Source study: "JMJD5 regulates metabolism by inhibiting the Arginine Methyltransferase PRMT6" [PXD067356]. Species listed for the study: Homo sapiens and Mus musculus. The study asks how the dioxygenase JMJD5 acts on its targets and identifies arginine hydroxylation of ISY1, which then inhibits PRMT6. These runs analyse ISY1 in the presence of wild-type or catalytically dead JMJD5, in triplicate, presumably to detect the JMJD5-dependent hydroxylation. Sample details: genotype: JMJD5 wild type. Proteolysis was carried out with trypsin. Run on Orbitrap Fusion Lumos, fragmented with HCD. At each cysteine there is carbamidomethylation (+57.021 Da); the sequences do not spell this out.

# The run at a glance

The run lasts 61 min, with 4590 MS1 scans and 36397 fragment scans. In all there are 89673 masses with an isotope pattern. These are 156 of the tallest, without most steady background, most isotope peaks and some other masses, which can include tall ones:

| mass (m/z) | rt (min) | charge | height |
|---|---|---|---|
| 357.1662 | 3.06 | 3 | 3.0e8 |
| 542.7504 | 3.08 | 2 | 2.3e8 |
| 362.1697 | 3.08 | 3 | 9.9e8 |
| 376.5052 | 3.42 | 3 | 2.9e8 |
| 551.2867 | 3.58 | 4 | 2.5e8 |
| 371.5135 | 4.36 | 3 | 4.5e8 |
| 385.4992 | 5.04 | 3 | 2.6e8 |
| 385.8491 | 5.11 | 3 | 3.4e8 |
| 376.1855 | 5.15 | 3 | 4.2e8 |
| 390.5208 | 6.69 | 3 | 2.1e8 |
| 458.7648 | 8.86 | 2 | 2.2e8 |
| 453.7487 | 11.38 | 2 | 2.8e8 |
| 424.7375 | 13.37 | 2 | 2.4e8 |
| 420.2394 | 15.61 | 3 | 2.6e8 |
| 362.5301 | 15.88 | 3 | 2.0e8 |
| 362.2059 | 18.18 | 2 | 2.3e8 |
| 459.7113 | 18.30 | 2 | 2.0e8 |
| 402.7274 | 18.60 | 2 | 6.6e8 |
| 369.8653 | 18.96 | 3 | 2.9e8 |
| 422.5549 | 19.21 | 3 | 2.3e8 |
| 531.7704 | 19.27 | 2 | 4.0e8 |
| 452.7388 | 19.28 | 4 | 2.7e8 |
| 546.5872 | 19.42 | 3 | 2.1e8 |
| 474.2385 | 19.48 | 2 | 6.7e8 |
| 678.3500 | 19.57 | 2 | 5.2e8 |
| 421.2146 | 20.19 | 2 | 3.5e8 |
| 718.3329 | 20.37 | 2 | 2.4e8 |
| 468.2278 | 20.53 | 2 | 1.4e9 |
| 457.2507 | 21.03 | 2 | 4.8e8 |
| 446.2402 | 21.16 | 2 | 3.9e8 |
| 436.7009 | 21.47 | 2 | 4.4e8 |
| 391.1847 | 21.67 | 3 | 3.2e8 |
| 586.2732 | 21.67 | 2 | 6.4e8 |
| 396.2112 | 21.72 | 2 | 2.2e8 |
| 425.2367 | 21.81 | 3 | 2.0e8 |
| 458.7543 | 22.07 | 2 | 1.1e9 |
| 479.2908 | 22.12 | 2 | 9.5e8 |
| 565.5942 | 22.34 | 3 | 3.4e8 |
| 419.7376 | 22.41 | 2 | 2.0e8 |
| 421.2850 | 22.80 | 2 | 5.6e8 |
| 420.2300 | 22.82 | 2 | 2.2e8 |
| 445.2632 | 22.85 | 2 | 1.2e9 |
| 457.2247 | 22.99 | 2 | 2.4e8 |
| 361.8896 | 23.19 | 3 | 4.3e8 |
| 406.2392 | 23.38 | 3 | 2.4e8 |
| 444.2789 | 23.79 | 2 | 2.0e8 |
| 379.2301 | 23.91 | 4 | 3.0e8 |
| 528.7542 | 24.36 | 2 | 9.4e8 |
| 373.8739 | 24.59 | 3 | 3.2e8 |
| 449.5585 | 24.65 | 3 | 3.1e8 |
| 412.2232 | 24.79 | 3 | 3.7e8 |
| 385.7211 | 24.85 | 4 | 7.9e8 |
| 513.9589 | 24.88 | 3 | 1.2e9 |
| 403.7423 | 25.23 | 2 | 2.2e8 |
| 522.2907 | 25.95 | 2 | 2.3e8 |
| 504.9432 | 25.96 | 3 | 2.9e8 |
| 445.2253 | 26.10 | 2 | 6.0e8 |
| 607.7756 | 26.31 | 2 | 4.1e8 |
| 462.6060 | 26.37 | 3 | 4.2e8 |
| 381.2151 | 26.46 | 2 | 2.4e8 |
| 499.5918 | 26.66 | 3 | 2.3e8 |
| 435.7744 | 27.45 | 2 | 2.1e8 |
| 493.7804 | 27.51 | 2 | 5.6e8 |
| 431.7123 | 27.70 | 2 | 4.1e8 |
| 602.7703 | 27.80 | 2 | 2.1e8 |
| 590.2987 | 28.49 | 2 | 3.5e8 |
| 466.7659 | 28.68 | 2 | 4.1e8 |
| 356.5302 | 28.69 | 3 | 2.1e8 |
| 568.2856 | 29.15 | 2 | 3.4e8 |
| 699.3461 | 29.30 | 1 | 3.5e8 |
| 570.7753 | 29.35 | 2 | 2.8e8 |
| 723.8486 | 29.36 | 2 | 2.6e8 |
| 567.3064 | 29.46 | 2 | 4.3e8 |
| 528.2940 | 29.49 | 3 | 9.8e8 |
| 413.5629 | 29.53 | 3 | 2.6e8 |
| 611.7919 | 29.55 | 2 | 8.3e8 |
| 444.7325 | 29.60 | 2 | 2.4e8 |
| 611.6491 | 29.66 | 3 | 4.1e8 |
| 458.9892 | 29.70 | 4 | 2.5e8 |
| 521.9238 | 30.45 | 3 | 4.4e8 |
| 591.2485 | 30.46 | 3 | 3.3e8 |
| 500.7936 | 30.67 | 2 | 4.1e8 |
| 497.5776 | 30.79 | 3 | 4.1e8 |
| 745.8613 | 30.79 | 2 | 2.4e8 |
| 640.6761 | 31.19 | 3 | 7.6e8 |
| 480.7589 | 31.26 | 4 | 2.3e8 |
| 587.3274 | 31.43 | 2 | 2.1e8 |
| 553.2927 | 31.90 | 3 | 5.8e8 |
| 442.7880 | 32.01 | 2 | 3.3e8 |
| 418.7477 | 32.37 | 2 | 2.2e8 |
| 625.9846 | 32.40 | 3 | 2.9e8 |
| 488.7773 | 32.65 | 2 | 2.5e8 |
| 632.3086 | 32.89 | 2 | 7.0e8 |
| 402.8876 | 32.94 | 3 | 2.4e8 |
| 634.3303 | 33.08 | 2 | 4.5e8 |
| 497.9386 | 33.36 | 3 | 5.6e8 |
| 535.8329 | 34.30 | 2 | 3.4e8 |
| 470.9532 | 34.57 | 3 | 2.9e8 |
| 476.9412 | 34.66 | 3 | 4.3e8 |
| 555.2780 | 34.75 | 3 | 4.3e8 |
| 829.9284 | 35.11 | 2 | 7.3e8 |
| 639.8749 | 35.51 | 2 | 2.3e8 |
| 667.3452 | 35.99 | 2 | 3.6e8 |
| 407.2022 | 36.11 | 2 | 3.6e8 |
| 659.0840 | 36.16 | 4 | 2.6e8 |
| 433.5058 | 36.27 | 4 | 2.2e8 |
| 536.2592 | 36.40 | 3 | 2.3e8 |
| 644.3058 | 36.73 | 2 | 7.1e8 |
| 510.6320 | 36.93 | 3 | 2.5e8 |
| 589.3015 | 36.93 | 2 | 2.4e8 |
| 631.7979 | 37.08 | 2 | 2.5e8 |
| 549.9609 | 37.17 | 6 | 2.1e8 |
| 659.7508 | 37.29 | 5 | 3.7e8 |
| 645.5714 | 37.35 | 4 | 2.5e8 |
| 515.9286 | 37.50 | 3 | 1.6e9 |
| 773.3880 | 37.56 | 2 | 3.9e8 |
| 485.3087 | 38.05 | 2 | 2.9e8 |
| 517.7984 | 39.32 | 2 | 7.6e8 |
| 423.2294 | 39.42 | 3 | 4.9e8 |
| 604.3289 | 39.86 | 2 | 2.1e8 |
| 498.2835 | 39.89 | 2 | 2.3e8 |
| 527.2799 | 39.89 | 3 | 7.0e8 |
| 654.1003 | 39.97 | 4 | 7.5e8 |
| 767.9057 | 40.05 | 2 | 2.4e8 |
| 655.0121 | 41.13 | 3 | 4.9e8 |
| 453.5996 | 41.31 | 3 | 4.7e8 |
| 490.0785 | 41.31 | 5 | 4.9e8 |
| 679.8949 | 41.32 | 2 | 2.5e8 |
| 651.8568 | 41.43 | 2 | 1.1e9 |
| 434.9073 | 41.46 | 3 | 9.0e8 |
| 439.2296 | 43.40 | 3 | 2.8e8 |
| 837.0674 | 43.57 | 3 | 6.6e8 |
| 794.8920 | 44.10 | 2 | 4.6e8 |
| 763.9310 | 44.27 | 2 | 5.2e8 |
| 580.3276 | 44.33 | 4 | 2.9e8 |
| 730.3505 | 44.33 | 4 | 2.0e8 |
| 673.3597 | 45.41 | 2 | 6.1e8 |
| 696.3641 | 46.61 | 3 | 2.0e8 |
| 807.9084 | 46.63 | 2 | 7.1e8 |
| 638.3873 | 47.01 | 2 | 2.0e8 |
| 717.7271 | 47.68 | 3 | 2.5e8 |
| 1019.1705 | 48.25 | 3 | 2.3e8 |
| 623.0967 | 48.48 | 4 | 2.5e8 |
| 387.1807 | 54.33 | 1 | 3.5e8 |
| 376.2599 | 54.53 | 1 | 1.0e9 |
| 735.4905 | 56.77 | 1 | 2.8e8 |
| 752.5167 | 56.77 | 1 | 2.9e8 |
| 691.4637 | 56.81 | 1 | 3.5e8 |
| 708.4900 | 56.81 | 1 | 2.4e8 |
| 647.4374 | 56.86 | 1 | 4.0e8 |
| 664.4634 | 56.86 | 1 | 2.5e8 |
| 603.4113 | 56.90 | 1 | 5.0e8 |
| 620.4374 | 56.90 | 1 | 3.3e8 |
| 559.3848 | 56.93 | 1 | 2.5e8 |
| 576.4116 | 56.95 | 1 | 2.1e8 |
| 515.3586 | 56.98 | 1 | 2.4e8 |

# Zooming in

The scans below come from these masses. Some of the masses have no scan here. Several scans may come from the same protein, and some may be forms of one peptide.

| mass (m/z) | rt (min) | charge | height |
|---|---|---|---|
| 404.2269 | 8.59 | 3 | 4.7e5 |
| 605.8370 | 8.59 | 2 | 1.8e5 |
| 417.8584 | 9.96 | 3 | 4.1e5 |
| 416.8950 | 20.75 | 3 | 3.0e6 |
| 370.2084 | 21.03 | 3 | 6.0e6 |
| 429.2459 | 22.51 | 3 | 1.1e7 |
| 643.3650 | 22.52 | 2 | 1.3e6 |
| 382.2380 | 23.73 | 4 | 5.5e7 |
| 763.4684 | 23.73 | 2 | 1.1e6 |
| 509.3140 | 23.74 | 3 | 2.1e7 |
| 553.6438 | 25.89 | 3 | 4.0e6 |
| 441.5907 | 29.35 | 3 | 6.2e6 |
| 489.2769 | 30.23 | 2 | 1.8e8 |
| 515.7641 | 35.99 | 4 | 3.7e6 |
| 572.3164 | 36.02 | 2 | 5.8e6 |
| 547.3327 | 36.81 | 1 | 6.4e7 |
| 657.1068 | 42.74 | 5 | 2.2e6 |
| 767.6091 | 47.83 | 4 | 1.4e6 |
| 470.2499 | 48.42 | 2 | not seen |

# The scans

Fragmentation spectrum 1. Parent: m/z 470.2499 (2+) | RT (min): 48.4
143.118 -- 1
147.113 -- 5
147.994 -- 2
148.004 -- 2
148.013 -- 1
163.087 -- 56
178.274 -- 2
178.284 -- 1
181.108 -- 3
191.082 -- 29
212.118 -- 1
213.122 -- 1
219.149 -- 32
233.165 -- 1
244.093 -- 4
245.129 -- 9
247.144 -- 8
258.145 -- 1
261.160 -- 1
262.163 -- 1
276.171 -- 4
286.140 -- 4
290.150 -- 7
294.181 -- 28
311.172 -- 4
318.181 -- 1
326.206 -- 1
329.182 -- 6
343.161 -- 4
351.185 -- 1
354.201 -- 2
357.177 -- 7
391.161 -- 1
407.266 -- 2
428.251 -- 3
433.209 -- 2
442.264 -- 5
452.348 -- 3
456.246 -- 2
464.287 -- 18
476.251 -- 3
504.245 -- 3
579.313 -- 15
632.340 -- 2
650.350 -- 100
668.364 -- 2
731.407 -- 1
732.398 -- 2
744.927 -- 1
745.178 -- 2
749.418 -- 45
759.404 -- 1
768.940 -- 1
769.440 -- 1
Rank 1: [Carbamyl]-FVADGIFK
Match probability: 90%
Also possible: none in contention
Source protein: Small ribosomal subunit protein uS3 (RPS3, P23396)
Peak assignments:
650.350,y6+
163.087,a1+
749.418,y7+
191.082,b1+
294.181,y2+
464.287,y4+
579.313,y5+
290.150,b2+
357.177,int ADGI
147.113,y1+
286.140,int VAD
276.171,y2-H2O+
244.093,int ADG
343.161,int VADG
632.340,y6-H2O+
732.398,y7-NH3+
433.209,int DGIF
407.266,y3+
318.181,int GIF
233.165,int IF-CO
261.160,int IF
731.407,y7-H2O+

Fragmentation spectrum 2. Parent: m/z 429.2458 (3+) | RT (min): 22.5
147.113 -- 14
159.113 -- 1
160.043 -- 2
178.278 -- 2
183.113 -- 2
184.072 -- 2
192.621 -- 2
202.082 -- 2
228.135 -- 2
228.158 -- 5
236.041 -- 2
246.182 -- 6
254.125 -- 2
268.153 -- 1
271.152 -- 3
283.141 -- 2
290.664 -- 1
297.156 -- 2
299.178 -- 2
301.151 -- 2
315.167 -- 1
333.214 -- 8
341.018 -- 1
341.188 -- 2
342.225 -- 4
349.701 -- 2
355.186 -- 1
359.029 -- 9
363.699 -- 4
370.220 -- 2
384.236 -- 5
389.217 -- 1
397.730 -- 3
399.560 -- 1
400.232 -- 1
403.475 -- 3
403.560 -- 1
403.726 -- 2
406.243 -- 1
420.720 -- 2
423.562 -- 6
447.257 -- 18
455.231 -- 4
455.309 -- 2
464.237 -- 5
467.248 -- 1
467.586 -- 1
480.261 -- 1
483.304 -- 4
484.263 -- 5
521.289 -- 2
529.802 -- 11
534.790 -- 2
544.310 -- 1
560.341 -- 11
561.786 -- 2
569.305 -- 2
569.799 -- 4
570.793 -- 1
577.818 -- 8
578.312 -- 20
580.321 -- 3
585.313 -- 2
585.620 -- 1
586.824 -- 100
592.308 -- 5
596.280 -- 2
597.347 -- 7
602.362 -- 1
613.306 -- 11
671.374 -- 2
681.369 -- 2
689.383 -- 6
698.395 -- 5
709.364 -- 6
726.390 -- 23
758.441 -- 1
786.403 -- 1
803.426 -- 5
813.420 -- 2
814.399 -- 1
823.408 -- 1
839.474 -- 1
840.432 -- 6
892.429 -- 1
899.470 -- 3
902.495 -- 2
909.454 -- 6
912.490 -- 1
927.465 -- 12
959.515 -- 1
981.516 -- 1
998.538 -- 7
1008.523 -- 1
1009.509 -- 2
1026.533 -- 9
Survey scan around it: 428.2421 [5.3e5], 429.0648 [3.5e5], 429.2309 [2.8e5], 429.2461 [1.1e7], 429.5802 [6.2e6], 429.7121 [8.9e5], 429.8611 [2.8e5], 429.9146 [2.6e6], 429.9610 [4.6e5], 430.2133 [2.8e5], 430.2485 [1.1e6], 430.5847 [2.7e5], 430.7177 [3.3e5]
Rank 1: INRVNELNSVK
Match probability: 99%
Also possible: none in contention
Source protein: Aftiphilin (AFTPH, Q6ULP2)
Peak assignments:
586.824,y10++
726.390,b6+
578.312,y10-NH3++
447.257,y4+
147.113,y1+
560.341,y5+
529.802,y9++
577.818,y10-H2O++
333.214,y3+
597.347,b5+
246.182,y2+
709.364,b6-NH3+
689.383,y6+
484.263,int NRVN
698.395,a6+
384.236,b3+
803.426,y7+
363.699,b6++
483.304,b4+
580.321,b5-NH3+
271.152,int NR
902.495,y8+
228.135,b2+
370.220,int NRV
671.374,y6-H2O+
283.141,int NSV-H2O
301.151,int NSV
202.082,int NS
299.178,b5++
455.309,a4+
297.156,int LNS-H2O
184.072,int NS-H2O
521.289,y9-NH3++
192.621,b3++
839.474,b7+
355.186,b6-NH3++
315.167,int LNS
290.664,b5-NH3++
786.403,y7-NH3+

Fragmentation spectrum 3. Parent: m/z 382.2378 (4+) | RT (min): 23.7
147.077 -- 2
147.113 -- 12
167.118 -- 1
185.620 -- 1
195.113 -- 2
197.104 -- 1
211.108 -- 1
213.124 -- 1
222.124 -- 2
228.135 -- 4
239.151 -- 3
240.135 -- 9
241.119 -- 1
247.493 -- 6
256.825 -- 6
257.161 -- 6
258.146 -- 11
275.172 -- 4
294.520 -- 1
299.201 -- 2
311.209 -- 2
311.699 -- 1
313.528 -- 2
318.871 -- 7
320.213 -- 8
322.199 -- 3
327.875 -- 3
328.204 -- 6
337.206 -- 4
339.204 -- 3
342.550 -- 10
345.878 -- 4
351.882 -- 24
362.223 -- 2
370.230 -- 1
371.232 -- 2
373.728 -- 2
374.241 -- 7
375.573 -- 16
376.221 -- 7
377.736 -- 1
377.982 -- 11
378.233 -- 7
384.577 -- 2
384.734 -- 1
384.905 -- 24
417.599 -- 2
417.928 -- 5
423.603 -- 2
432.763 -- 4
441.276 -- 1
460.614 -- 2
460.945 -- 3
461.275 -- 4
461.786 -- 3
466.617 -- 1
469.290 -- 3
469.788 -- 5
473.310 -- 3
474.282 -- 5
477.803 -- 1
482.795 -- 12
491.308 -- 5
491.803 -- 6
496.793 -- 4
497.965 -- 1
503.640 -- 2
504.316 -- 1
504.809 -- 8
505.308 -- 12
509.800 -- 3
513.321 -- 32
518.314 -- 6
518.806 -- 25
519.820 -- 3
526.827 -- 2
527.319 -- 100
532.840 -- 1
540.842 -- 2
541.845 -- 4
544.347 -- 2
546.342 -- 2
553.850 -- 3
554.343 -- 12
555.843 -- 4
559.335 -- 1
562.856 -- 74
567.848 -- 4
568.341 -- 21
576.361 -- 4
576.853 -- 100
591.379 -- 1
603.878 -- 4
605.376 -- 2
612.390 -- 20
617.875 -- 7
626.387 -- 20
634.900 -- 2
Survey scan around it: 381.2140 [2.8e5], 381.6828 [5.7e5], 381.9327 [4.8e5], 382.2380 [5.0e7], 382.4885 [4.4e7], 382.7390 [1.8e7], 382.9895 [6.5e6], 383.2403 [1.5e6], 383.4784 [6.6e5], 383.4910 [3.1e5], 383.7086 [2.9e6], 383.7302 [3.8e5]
Rank 1: GRRIRELTAVVQK
Match probability: 99%
Also possible: none in contention
Source protein: Small ribosomal subunit protein uS3 (RPS3, P23396)
Peak assignments:
527.319,b9++
576.853,b10++
518.806,b9-NH3++
351.882,b9+++
384.905,b10+++
568.341,b10-NH3++
626.387,b11++
482.795,b8-H2O++
147.113,y1+
377.982,precursor-NH3++++
258.146,y2-NH3+
320.213,b5++
378.233,precursor-NH3++++ isotope
374.241,y3+
376.221,b6-NH3++
617.875,b11-NH3++
257.161,y2-H2O+
491.803,b8++
328.204,b8+++
256.825,b6+++
518.314,b9-H2O++
417.928,b11+++
567.848,b10-H2O++
228.135,int VQ
432.763,b7-NH3++
275.172,y2+
461.275,b12+++ 2nd isotope
473.310,y4+
460.945,b12+++ isotope
460.614,b12+++
544.347,y5+
371.232,y7-NH3++
311.209,b5-H2O++
370.230,b3+
384.734,b6++
294.520,b7+++
377.736,precursor-H2O++++
197.104,b2-NH3+
441.276,b7++
311.699,b5-NH3++
185.620,b3++

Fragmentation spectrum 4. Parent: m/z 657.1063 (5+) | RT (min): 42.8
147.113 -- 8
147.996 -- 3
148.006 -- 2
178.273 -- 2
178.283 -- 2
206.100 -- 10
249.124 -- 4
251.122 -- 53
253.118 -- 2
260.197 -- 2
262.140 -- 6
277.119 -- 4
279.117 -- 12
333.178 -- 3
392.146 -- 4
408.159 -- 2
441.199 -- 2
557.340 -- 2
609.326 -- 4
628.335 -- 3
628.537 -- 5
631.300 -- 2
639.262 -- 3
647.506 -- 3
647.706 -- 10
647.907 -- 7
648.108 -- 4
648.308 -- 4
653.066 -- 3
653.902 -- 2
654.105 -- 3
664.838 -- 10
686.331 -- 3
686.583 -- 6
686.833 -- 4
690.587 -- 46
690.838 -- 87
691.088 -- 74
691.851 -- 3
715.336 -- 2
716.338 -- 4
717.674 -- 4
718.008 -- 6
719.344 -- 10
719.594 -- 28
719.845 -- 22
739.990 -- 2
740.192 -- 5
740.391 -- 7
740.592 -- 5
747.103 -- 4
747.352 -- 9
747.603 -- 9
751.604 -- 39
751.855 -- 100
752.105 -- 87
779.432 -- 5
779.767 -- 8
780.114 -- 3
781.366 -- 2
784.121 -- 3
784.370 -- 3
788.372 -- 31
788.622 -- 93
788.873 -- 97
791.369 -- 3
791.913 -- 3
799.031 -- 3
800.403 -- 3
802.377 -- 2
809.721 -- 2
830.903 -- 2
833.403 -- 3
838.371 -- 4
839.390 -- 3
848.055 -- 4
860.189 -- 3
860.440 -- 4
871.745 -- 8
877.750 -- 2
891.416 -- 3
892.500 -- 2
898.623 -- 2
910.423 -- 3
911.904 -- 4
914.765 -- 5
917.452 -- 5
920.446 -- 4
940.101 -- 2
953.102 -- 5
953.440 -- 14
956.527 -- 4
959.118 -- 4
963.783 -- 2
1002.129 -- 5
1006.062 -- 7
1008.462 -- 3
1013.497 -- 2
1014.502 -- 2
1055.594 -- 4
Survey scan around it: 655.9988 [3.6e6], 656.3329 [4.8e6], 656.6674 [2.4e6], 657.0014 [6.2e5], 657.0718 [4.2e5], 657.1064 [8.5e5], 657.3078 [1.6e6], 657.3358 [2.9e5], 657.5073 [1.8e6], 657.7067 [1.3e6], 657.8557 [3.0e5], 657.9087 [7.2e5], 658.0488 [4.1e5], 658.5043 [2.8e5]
Rank 1: MFEDPETTRQMQSTRDGRMLFDYLADK
Match probability: 80%
Also possible: none of these, probability 20%
Source protein: Eukaryotic translation initiation factor 3 subunit E (EIF3E, P60228), if the peptide is right
Peak assignments:
251.122,a2+
279.117,b2+
664.838,y11++
147.113,y1+
262.140,y2+
609.326,y5+
920.446,y23+++
800.403,y13++
333.178,y3+
408.159,b3+

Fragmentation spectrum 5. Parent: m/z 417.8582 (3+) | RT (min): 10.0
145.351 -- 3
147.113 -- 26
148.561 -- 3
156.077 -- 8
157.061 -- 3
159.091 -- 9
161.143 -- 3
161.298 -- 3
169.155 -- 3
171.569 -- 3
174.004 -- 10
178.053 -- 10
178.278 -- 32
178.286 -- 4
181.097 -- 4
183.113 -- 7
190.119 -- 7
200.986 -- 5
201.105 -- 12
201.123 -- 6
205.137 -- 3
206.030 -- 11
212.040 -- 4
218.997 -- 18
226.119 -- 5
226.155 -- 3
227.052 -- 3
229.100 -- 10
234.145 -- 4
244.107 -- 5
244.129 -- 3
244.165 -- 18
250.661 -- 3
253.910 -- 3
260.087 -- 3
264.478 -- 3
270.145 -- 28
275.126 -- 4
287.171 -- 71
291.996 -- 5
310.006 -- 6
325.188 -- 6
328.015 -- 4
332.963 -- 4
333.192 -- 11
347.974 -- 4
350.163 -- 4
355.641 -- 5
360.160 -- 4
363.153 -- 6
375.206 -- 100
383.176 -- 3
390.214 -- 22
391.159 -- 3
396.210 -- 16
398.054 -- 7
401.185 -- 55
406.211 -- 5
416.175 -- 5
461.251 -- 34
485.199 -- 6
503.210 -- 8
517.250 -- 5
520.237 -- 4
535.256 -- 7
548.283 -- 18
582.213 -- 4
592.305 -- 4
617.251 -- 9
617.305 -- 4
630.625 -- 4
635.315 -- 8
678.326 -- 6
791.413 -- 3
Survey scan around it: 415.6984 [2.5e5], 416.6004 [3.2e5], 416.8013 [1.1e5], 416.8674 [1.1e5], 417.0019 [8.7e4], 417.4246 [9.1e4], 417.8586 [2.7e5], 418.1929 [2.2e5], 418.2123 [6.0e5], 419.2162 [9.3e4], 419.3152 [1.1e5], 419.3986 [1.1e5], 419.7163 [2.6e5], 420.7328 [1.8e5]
Rank 1: DKGDSNSSAGWK
Match probability: 99%
Also possible: none in contention
Source protein: Forkhead box protein O1 (FOXO1, Q12778) (or a close relative)
Peak assignments:
461.251,y4+
147.113,y1+
390.214,y3+
548.283,y5+
333.192,y2+
159.091,immonium W
617.251,b6+
635.315,y6+
503.210,b5+
485.199,b5-H2O+
226.119,b2-H2O+
416.175,b4+
617.305,y6-H2O+
244.129,b2+
260.087,int GDS

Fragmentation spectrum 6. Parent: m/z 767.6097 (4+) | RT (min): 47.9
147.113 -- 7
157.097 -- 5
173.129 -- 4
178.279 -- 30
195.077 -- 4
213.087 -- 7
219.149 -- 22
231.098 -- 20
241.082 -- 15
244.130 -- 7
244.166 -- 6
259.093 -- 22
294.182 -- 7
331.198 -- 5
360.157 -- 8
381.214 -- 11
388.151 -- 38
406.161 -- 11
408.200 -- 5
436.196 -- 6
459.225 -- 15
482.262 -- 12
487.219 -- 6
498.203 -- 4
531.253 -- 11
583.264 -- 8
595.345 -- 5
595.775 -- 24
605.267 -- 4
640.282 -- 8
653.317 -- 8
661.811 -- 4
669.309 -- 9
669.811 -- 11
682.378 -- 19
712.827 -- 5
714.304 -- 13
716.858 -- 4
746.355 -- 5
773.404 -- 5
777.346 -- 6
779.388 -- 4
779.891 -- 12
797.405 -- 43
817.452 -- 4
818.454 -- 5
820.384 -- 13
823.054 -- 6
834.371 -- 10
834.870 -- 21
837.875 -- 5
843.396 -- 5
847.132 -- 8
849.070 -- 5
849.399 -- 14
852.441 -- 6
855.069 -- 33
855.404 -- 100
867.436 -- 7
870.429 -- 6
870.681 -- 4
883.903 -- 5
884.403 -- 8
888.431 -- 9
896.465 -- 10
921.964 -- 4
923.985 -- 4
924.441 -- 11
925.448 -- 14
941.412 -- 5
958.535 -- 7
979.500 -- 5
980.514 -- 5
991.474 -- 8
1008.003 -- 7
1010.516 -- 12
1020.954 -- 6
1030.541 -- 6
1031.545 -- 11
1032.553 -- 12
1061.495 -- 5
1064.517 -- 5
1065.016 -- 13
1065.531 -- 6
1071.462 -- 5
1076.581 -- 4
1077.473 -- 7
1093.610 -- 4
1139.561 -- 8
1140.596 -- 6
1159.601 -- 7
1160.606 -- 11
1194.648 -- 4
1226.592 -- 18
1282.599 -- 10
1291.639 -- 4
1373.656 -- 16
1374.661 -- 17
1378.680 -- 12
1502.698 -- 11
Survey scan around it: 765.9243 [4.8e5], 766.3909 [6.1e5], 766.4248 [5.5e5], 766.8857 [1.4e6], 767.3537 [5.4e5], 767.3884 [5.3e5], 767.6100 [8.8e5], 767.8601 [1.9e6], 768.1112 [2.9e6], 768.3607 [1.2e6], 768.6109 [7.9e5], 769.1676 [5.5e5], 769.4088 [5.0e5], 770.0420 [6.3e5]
Rank 1: EEFVPSNHFMPIHEFSENVDSLTSFK
Match probability: 99%
Also possible: none in contention
Source protein: Aftiphilin (AFTPH, Q6ULP2)
Peak assignments:
855.404,y22+++ isotope
797.405,y7+
388.151,b3-H2O+
855.069,y22+++
259.093,b2+
231.098,a2+
682.378,y6+
1226.592,y11+
1374.661,y12+ isotope
1373.656,y12+
241.082,b2-H2O+
925.448,y16++
714.304,int PSNHFM
1065.016,y18++ isotope
820.384,y14++
1010.516,y9+
482.262,y4+
406.161,b3+
1502.698,y13+
381.214,y3+
896.465,y8+
1139.561,y10+
583.264,int PSNHF
1077.473,b18-H2O++
294.182,y2+
147.113,y1+
436.196,int PSNH
487.219,b4-H2O+
1020.954,b17-NH3++
1064.517,y18++
595.345,y5+
779.388,y7-H2O+

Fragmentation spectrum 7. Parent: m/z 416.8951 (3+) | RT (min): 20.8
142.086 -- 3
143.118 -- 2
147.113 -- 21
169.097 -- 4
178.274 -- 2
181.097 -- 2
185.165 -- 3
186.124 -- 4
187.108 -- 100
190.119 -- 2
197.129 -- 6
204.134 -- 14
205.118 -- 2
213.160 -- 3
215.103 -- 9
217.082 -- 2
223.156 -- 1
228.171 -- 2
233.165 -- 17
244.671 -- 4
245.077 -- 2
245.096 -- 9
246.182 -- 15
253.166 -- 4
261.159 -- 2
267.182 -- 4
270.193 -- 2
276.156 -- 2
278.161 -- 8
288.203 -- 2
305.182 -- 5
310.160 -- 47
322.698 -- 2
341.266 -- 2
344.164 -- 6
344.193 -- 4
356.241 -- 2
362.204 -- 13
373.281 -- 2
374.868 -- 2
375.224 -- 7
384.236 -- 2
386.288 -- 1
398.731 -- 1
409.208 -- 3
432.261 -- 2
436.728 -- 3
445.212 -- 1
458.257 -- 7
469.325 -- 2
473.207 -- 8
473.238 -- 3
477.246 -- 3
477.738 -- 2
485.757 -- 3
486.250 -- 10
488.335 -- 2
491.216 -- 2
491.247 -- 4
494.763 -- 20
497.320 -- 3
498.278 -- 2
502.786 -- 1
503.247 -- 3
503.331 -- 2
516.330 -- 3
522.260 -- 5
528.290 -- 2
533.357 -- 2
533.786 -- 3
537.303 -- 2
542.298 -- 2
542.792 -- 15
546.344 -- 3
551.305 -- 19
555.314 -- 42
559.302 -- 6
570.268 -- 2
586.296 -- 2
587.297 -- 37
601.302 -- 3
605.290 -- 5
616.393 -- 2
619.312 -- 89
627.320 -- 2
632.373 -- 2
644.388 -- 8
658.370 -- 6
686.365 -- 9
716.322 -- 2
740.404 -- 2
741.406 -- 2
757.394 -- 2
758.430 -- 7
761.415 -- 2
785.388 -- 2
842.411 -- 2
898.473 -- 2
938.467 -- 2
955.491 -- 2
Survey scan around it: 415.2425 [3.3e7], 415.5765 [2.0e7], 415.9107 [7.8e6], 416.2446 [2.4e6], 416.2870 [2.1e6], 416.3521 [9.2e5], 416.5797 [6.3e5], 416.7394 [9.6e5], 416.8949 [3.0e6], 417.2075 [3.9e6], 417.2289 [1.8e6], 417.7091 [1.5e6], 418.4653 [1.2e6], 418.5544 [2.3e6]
Rank 1: FIRVQNEGTGK
Match probability: 99%
Also possible: none in contention
Source protein: Forkhead box protein O1 (FOXO1, Q12778) (or a close relative)
Peak assignments:
187.108,y2-NH3+
147.113,y1+
494.763,y9++
551.305,y10++
233.165,a2+
542.792,y10-NH3++
204.134,y2+
362.204,y4+
486.250,y9-NH3++
644.388,b5+
758.430,b6+
605.290,y6+
305.182,y3+
186.124,y2-H2O+
491.247,y5+
344.193,y4-H2O+
516.330,b4+
497.320,int IRVQ
473.238,y5-H2O+
485.757,y9-H2O++
384.236,int RVQ
542.298,y10-H2O++
616.393,a5+
498.278,int RVQN
716.322,y7-NH3+
322.698,b5++
741.406,b6-NH3+
261.159,b2+
488.335,a4+

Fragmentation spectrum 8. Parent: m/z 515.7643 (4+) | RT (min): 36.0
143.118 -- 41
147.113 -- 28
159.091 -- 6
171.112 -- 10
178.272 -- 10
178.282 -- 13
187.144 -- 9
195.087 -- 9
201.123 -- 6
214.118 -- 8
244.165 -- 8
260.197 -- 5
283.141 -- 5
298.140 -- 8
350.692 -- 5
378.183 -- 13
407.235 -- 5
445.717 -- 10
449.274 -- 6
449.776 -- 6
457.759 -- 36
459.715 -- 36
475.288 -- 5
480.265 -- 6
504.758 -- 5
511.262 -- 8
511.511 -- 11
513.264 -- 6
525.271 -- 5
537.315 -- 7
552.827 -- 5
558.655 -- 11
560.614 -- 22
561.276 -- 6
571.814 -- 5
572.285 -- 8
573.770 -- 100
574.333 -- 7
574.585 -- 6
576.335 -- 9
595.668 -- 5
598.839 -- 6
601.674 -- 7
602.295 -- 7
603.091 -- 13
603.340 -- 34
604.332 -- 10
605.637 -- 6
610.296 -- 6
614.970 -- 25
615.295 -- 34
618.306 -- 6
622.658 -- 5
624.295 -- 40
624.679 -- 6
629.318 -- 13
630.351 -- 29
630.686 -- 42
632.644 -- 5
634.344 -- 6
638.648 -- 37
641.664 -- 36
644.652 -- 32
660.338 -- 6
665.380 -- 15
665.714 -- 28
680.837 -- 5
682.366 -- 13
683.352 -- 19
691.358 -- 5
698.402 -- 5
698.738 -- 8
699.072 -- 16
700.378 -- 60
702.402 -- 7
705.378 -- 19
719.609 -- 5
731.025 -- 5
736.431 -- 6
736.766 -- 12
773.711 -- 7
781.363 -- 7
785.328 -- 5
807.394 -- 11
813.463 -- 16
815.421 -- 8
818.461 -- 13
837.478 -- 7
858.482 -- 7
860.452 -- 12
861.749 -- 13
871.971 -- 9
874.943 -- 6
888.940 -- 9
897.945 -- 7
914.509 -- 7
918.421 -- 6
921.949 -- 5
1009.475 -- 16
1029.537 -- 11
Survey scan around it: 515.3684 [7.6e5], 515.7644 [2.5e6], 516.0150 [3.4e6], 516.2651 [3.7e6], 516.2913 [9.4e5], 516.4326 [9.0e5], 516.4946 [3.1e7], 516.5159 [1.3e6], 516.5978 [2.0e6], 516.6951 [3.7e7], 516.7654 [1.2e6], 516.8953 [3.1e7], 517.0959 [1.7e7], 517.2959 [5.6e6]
Rank 1: HGFRQEYLDTLYRYAK
Match probability: 99%
Also possible: none in contention
Source protein: Eukaryotic translation initiation factor 3 subunit E (EIF3E, P60228)
Peak assignments:
573.770,b9++
700.378,y5+
624.295,b10++
638.648,b15+++
459.715,b7++
641.664,y15+++
457.759,y7++
615.295,b10-H2O++
147.113,y1+
614.970,b14+++
560.614,b13+++
683.352,y5-NH3+
813.463,y6+
378.183,b6++
1029.537,y8+
511.511,precursor-NH3++++
195.087,b2+
511.262,precursor-H2O++++
914.509,y7+
537.315,y4+
201.123,y2-NH3+
561.276,int FRQE
918.421,b7+
571.814,y9++
680.837,b11++
921.949,b14++
350.692,y5++
622.658,y14+++
407.235,y6++

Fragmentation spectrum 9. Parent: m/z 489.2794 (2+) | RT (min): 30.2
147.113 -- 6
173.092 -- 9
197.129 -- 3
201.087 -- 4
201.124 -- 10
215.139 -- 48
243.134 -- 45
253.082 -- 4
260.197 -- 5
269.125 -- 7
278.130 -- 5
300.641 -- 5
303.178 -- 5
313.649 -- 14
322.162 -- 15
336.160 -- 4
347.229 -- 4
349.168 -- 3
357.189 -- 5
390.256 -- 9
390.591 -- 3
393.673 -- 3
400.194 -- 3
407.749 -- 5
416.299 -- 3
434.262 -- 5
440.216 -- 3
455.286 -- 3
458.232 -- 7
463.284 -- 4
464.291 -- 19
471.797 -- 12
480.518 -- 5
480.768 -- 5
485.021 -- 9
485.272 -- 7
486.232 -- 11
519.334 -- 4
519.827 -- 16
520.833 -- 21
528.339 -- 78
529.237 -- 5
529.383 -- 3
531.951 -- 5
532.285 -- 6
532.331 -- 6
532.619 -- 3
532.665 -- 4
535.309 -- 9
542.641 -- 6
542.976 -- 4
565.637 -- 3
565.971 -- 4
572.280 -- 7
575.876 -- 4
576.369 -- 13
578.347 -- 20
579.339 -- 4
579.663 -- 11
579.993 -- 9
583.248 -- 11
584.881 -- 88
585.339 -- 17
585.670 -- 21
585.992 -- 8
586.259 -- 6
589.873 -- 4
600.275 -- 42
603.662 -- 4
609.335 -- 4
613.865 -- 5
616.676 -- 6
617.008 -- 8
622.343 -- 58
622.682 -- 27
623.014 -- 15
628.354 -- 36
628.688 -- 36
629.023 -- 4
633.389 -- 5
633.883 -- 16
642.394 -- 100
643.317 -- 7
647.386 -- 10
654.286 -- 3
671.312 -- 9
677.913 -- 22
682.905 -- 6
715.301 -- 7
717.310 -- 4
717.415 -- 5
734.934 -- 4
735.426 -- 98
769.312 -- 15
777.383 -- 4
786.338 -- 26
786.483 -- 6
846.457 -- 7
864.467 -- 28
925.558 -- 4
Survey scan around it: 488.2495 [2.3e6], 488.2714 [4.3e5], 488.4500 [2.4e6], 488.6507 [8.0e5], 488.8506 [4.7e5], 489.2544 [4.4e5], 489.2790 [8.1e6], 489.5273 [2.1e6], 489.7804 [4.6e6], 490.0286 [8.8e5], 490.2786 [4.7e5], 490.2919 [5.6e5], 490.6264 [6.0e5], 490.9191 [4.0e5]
Rank 1: LEISTSSLK
Match probability: 99%
Also possible: none in contention
Source protein: Aftiphilin (AFTPH, Q6ULP2)
Peak assignments:
735.426,y7+
622.343,y6+
215.139,a2+
243.134,b2+
864.467,y8+
535.309,y5+
846.457,y8-H2O+
147.113,y1+
434.262,y4+
260.197,y2+
717.415,y7-H2O+
480.768,precursor-NH3++
347.229,y3+

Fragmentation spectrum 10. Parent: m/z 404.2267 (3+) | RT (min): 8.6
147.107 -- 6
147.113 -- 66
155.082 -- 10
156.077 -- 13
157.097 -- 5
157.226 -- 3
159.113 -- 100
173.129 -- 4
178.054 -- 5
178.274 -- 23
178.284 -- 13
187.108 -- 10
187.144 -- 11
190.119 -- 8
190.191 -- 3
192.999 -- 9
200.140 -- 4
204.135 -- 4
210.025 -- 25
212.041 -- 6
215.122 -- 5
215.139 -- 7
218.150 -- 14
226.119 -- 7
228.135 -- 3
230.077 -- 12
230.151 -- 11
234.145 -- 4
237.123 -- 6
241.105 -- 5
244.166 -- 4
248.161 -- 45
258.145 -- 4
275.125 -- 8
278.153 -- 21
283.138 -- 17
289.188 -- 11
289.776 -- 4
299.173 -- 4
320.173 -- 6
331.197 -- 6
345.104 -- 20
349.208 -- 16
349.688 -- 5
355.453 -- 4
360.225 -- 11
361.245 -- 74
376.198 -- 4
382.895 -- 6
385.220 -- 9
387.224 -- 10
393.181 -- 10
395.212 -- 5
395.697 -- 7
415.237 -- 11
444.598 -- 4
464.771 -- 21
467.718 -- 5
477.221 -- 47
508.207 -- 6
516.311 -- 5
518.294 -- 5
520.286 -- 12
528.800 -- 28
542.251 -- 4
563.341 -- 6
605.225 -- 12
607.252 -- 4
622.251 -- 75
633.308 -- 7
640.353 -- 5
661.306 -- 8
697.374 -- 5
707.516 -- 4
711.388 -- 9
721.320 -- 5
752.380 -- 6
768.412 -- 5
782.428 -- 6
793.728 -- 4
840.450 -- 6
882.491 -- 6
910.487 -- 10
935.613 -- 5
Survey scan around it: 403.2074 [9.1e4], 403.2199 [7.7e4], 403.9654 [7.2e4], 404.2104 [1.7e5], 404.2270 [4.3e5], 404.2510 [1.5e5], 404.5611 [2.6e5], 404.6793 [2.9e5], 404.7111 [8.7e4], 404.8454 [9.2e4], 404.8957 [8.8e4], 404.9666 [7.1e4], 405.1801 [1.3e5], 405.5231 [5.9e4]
Rank 1: GPQARGQGVAAAK
Match probability: 99%
Also possible: none in contention
Source protein: Coiled-coil and C2 domain-containing protein 1B (CC2D1B, Q5T0F9)
Peak assignments:
147.113,y1+
528.800,y11++
464.771,y10++
283.138,b3+
218.150,y2+
520.286,y11-NH3++
360.225,y4+
289.188,y3+
230.151,y5++
155.082,b2+
385.220,y12+++
752.380,b8+
516.311,y6+
200.140,y2-H2O+
299.173,int GVAA
228.135,int GVA
Probable co-eluting peptide: SVNDDMK, charge 2, m/z 404.68; its peaks: b2+ 187.108, y2+ 278.153, y3+ 393.181, y4+ 508.207, y5+ 622.251, y6+ 721.320

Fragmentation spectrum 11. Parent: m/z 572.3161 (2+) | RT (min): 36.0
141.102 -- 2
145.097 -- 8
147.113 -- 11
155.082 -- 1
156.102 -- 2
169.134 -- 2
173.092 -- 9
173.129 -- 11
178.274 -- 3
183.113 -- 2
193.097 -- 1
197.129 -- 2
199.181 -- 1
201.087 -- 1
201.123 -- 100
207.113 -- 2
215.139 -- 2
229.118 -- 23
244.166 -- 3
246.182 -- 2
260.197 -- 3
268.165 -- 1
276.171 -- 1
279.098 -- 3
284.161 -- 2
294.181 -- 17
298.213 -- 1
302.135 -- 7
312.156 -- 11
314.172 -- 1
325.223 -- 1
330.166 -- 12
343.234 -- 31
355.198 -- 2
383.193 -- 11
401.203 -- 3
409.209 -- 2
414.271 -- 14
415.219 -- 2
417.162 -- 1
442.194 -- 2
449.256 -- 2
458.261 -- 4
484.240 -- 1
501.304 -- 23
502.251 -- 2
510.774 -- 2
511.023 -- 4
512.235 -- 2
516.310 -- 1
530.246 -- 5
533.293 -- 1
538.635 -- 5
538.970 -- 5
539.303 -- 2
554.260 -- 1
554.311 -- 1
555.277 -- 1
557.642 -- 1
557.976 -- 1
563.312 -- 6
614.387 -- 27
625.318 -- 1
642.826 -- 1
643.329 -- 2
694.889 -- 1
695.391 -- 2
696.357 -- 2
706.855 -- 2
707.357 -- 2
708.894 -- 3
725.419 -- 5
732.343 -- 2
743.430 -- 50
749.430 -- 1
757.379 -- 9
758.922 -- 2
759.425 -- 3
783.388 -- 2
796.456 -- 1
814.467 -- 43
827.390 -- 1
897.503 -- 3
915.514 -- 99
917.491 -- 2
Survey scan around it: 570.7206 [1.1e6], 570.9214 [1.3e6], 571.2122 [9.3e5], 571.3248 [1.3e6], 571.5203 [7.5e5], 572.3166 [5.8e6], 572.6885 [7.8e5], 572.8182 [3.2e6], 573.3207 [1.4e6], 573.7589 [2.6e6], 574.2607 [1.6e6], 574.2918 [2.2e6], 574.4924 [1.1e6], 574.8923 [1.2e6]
Rank 1: DITAELSAPVK
Match probability: 99%
Also possible: none in contention
Source protein: Aftiphilin (AFTPH, Q6ULP2)
Peak assignments:
201.123,a2+
915.514,y9+
743.430,y7+
814.467,y8+
343.234,y3+
614.387,y6+
229.118,b2+
501.304,y5+
414.271,y4+
330.166,b3+
312.156,b3-H2O+
383.193,b4-H2O+
147.113,y1+
173.092,int TA
145.097,int TA-CO
302.135,int TAE
563.312,precursor-H2O++
530.246,b5+
725.419,y7-H2O+
458.261,y9++
897.503,y9-H2O+
401.203,b4+
355.198,int SAPV
512.235,b5-H2O+
415.219,int ITAE
215.139,int IT
197.129,int PV
449.256,y9-H2O++
643.329,b6+
502.251,a5+
783.388,b8-H2O+
246.182,y2+
169.134,int PV-CO
201.087,int AE
268.165,int APV
155.082,int TA-H2O
625.318,b6-H2O+
325.223,y3-H2O+
796.456,y8-H2O+
314.172,int AEL

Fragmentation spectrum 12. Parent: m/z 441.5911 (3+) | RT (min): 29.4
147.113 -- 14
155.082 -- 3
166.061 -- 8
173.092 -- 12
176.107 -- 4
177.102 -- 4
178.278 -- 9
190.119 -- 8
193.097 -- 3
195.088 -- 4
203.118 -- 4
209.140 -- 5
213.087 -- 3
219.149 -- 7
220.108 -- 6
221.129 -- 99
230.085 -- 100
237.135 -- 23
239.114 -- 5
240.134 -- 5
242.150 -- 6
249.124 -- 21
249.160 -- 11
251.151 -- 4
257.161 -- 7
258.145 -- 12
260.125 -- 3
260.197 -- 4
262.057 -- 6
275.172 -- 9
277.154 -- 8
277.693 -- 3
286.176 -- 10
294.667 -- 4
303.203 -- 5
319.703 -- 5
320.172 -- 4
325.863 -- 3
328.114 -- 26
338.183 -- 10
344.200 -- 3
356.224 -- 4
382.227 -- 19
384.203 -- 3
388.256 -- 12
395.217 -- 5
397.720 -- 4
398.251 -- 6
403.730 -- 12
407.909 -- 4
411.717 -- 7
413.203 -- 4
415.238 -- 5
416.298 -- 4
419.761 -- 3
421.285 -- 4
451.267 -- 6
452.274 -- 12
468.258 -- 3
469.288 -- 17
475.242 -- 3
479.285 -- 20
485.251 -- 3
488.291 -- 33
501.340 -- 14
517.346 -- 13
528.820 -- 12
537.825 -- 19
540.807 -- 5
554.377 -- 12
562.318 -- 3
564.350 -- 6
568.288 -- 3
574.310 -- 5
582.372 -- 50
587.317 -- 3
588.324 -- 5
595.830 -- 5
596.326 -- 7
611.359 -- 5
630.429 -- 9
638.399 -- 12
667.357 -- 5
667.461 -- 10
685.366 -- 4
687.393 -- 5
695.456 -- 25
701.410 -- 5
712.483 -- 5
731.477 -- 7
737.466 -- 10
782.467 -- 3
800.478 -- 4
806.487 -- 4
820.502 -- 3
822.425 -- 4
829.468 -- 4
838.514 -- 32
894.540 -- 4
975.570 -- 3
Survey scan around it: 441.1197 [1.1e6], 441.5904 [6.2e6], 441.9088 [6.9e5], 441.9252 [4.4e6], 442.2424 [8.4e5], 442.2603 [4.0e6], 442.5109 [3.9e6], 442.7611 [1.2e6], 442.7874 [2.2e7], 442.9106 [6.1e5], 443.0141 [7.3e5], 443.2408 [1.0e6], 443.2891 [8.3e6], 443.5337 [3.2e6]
Rank 1: TFVHTVHLLQK
Match probability: 99%
Also possible: none in contention
Source protein: Isoform 5 of Probable E3 ubiquitin-protein ligase HECTD4 (HECTD4, Q9Y4D8-5)
Peak assignments:
221.129,a2+
488.291,y8++
838.514,y7+
249.124,b2+
479.285,y8-H2O++
537.825,y9++
501.340,y4+
147.113,y1+
638.399,y5+
528.820,y9-H2O++
258.145,y2-NH3+
388.256,y3+
338.183,int VHT
737.466,y6+
275.172,y2+
411.717,b7++
257.161,y2-H2O+
451.267,int TVHL
319.703,y5++
611.359,y10++
667.357,b6-H2O+
407.909,y10+++
685.366,b6+
320.172,int VHT-H2O
822.425,b7+
485.251,b4+
475.242,int HTVH
325.863,y8+++
468.258,b8++
975.570,y8+
384.203,int FVH
820.502,y7-H2O+
568.288,b5-H2O+
419.761,y7++

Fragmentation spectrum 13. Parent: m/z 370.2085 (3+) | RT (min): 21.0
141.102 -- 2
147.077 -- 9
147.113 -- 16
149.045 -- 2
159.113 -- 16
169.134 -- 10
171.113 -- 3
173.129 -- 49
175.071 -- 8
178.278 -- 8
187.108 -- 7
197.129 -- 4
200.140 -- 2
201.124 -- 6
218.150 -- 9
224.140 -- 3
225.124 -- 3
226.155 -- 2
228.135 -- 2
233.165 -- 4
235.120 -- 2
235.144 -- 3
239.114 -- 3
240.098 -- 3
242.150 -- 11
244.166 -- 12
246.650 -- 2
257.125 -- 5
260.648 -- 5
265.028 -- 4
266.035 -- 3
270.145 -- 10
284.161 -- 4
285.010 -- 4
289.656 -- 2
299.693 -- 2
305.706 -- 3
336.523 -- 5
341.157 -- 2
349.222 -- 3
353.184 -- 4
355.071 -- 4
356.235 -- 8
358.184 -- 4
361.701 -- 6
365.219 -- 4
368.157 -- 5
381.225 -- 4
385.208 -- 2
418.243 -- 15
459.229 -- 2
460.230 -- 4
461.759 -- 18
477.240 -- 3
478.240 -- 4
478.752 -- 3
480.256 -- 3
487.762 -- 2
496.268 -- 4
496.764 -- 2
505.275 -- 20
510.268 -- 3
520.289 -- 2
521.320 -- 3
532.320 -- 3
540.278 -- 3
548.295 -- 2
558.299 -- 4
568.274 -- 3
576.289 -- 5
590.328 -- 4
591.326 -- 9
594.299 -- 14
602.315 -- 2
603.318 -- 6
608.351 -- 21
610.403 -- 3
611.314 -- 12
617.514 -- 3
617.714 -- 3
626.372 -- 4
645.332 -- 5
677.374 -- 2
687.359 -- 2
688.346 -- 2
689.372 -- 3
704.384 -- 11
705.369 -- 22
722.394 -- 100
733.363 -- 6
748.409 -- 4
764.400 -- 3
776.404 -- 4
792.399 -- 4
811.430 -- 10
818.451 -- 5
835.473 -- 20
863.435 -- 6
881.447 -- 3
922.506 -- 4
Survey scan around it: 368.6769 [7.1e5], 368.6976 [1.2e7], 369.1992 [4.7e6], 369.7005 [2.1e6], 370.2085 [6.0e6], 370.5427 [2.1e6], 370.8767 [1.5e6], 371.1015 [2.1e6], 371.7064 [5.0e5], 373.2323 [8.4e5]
Rank 1: VSSINSRFAK
Match probability: 99%
Also possible: none in contention
Source protein: Exosome complex component CSL4 (EXOSC1, Q9Y3B2)
Peak assignments:
722.394,y6+
705.369,y6-NH3+
608.351,y5+
835.473,y7+
505.275,y9++
461.759,y8++
147.113,y1+
159.113,a2+
418.243,y7++
704.384,y6-H2O+
147.077,int SS-CO
218.150,y2+
591.326,y5-NH3+
175.071,int SS
187.108,b2+
201.124,y2-NH3+
361.701,y6++
818.451,y7-NH3+
496.268,y9-H2O++
365.219,y3+
922.506,y8+
358.184,int NSR
353.184,y6-NH3++
521.320,y4+
496.764,y9-NH3++
200.140,y2-H2O+
228.135,int IN

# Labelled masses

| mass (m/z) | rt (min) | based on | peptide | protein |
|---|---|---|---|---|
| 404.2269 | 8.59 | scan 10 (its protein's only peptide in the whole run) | GPQARGQGVAAAK | CC2D1B (rests on one peptide) |
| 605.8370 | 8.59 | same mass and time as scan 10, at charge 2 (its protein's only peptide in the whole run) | GPQARGQGVAAAK | CC2D1B (rests on one peptide) |
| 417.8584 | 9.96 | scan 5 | DKGDSNSSAGWK | FOXO1 (or a close relative) |
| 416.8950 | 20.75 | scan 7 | FIRVQNEGTGK | FOXO1 (or a close relative) |
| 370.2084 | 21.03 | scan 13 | VSSINSRFAK | EXOSC1 |
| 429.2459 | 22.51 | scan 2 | INRVNELNSVK | AFTPH |
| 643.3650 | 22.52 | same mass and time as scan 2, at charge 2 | INRVNELNSVK | AFTPH |
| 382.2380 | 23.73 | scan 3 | GRRIRELTAVVQK | RPS3 |
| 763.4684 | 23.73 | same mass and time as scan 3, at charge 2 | GRRIRELTAVVQK | RPS3 |
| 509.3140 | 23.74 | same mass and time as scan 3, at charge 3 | GRRIRELTAVVQK | RPS3 |
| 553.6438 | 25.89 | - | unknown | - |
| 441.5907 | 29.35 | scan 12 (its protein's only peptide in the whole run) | TFVHTVHLLQK | HECTD4 (rests on one peptide) |
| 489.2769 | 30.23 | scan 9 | LEISTSSLK | AFTPH |
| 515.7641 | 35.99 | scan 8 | HGFRQEYLDTLYRYAK | EIF3E |
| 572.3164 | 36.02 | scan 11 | DITAELSAPVK | AFTPH |
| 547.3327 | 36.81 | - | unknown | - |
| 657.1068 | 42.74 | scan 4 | MFEDPETTRQMQSTRDGRMLFDYLADK (uncertain) | EIF3E, if the peptide is right |
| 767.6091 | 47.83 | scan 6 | EEFVPSNHFMPIHEFSENVDSLTSFK | AFTPH |
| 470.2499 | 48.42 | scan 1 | [Carbamyl]-FVADGIFK | RPS3 |

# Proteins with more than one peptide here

- Scans 1 and 3: 2 peptides of Small ribosomal subunit protein uS3 (RPS3, P23396). These scans cover residues 11-18 and 63-75 of its 243 residues.
- Scans 2, 6, 9 and 11: 4 peptides of Aftiphilin (AFTPH, Q6ULP2). These scans cover residues 57-82, 91-101, 267-277 and 860-868 of its 936 residues.
- Scans 5 and 7: 2 peptides of Forkhead box protein O1 (FOXO1, Q12778). These scans cover residues 199-210 and 223-233 of its 655 residues. Each could also come from a close relative.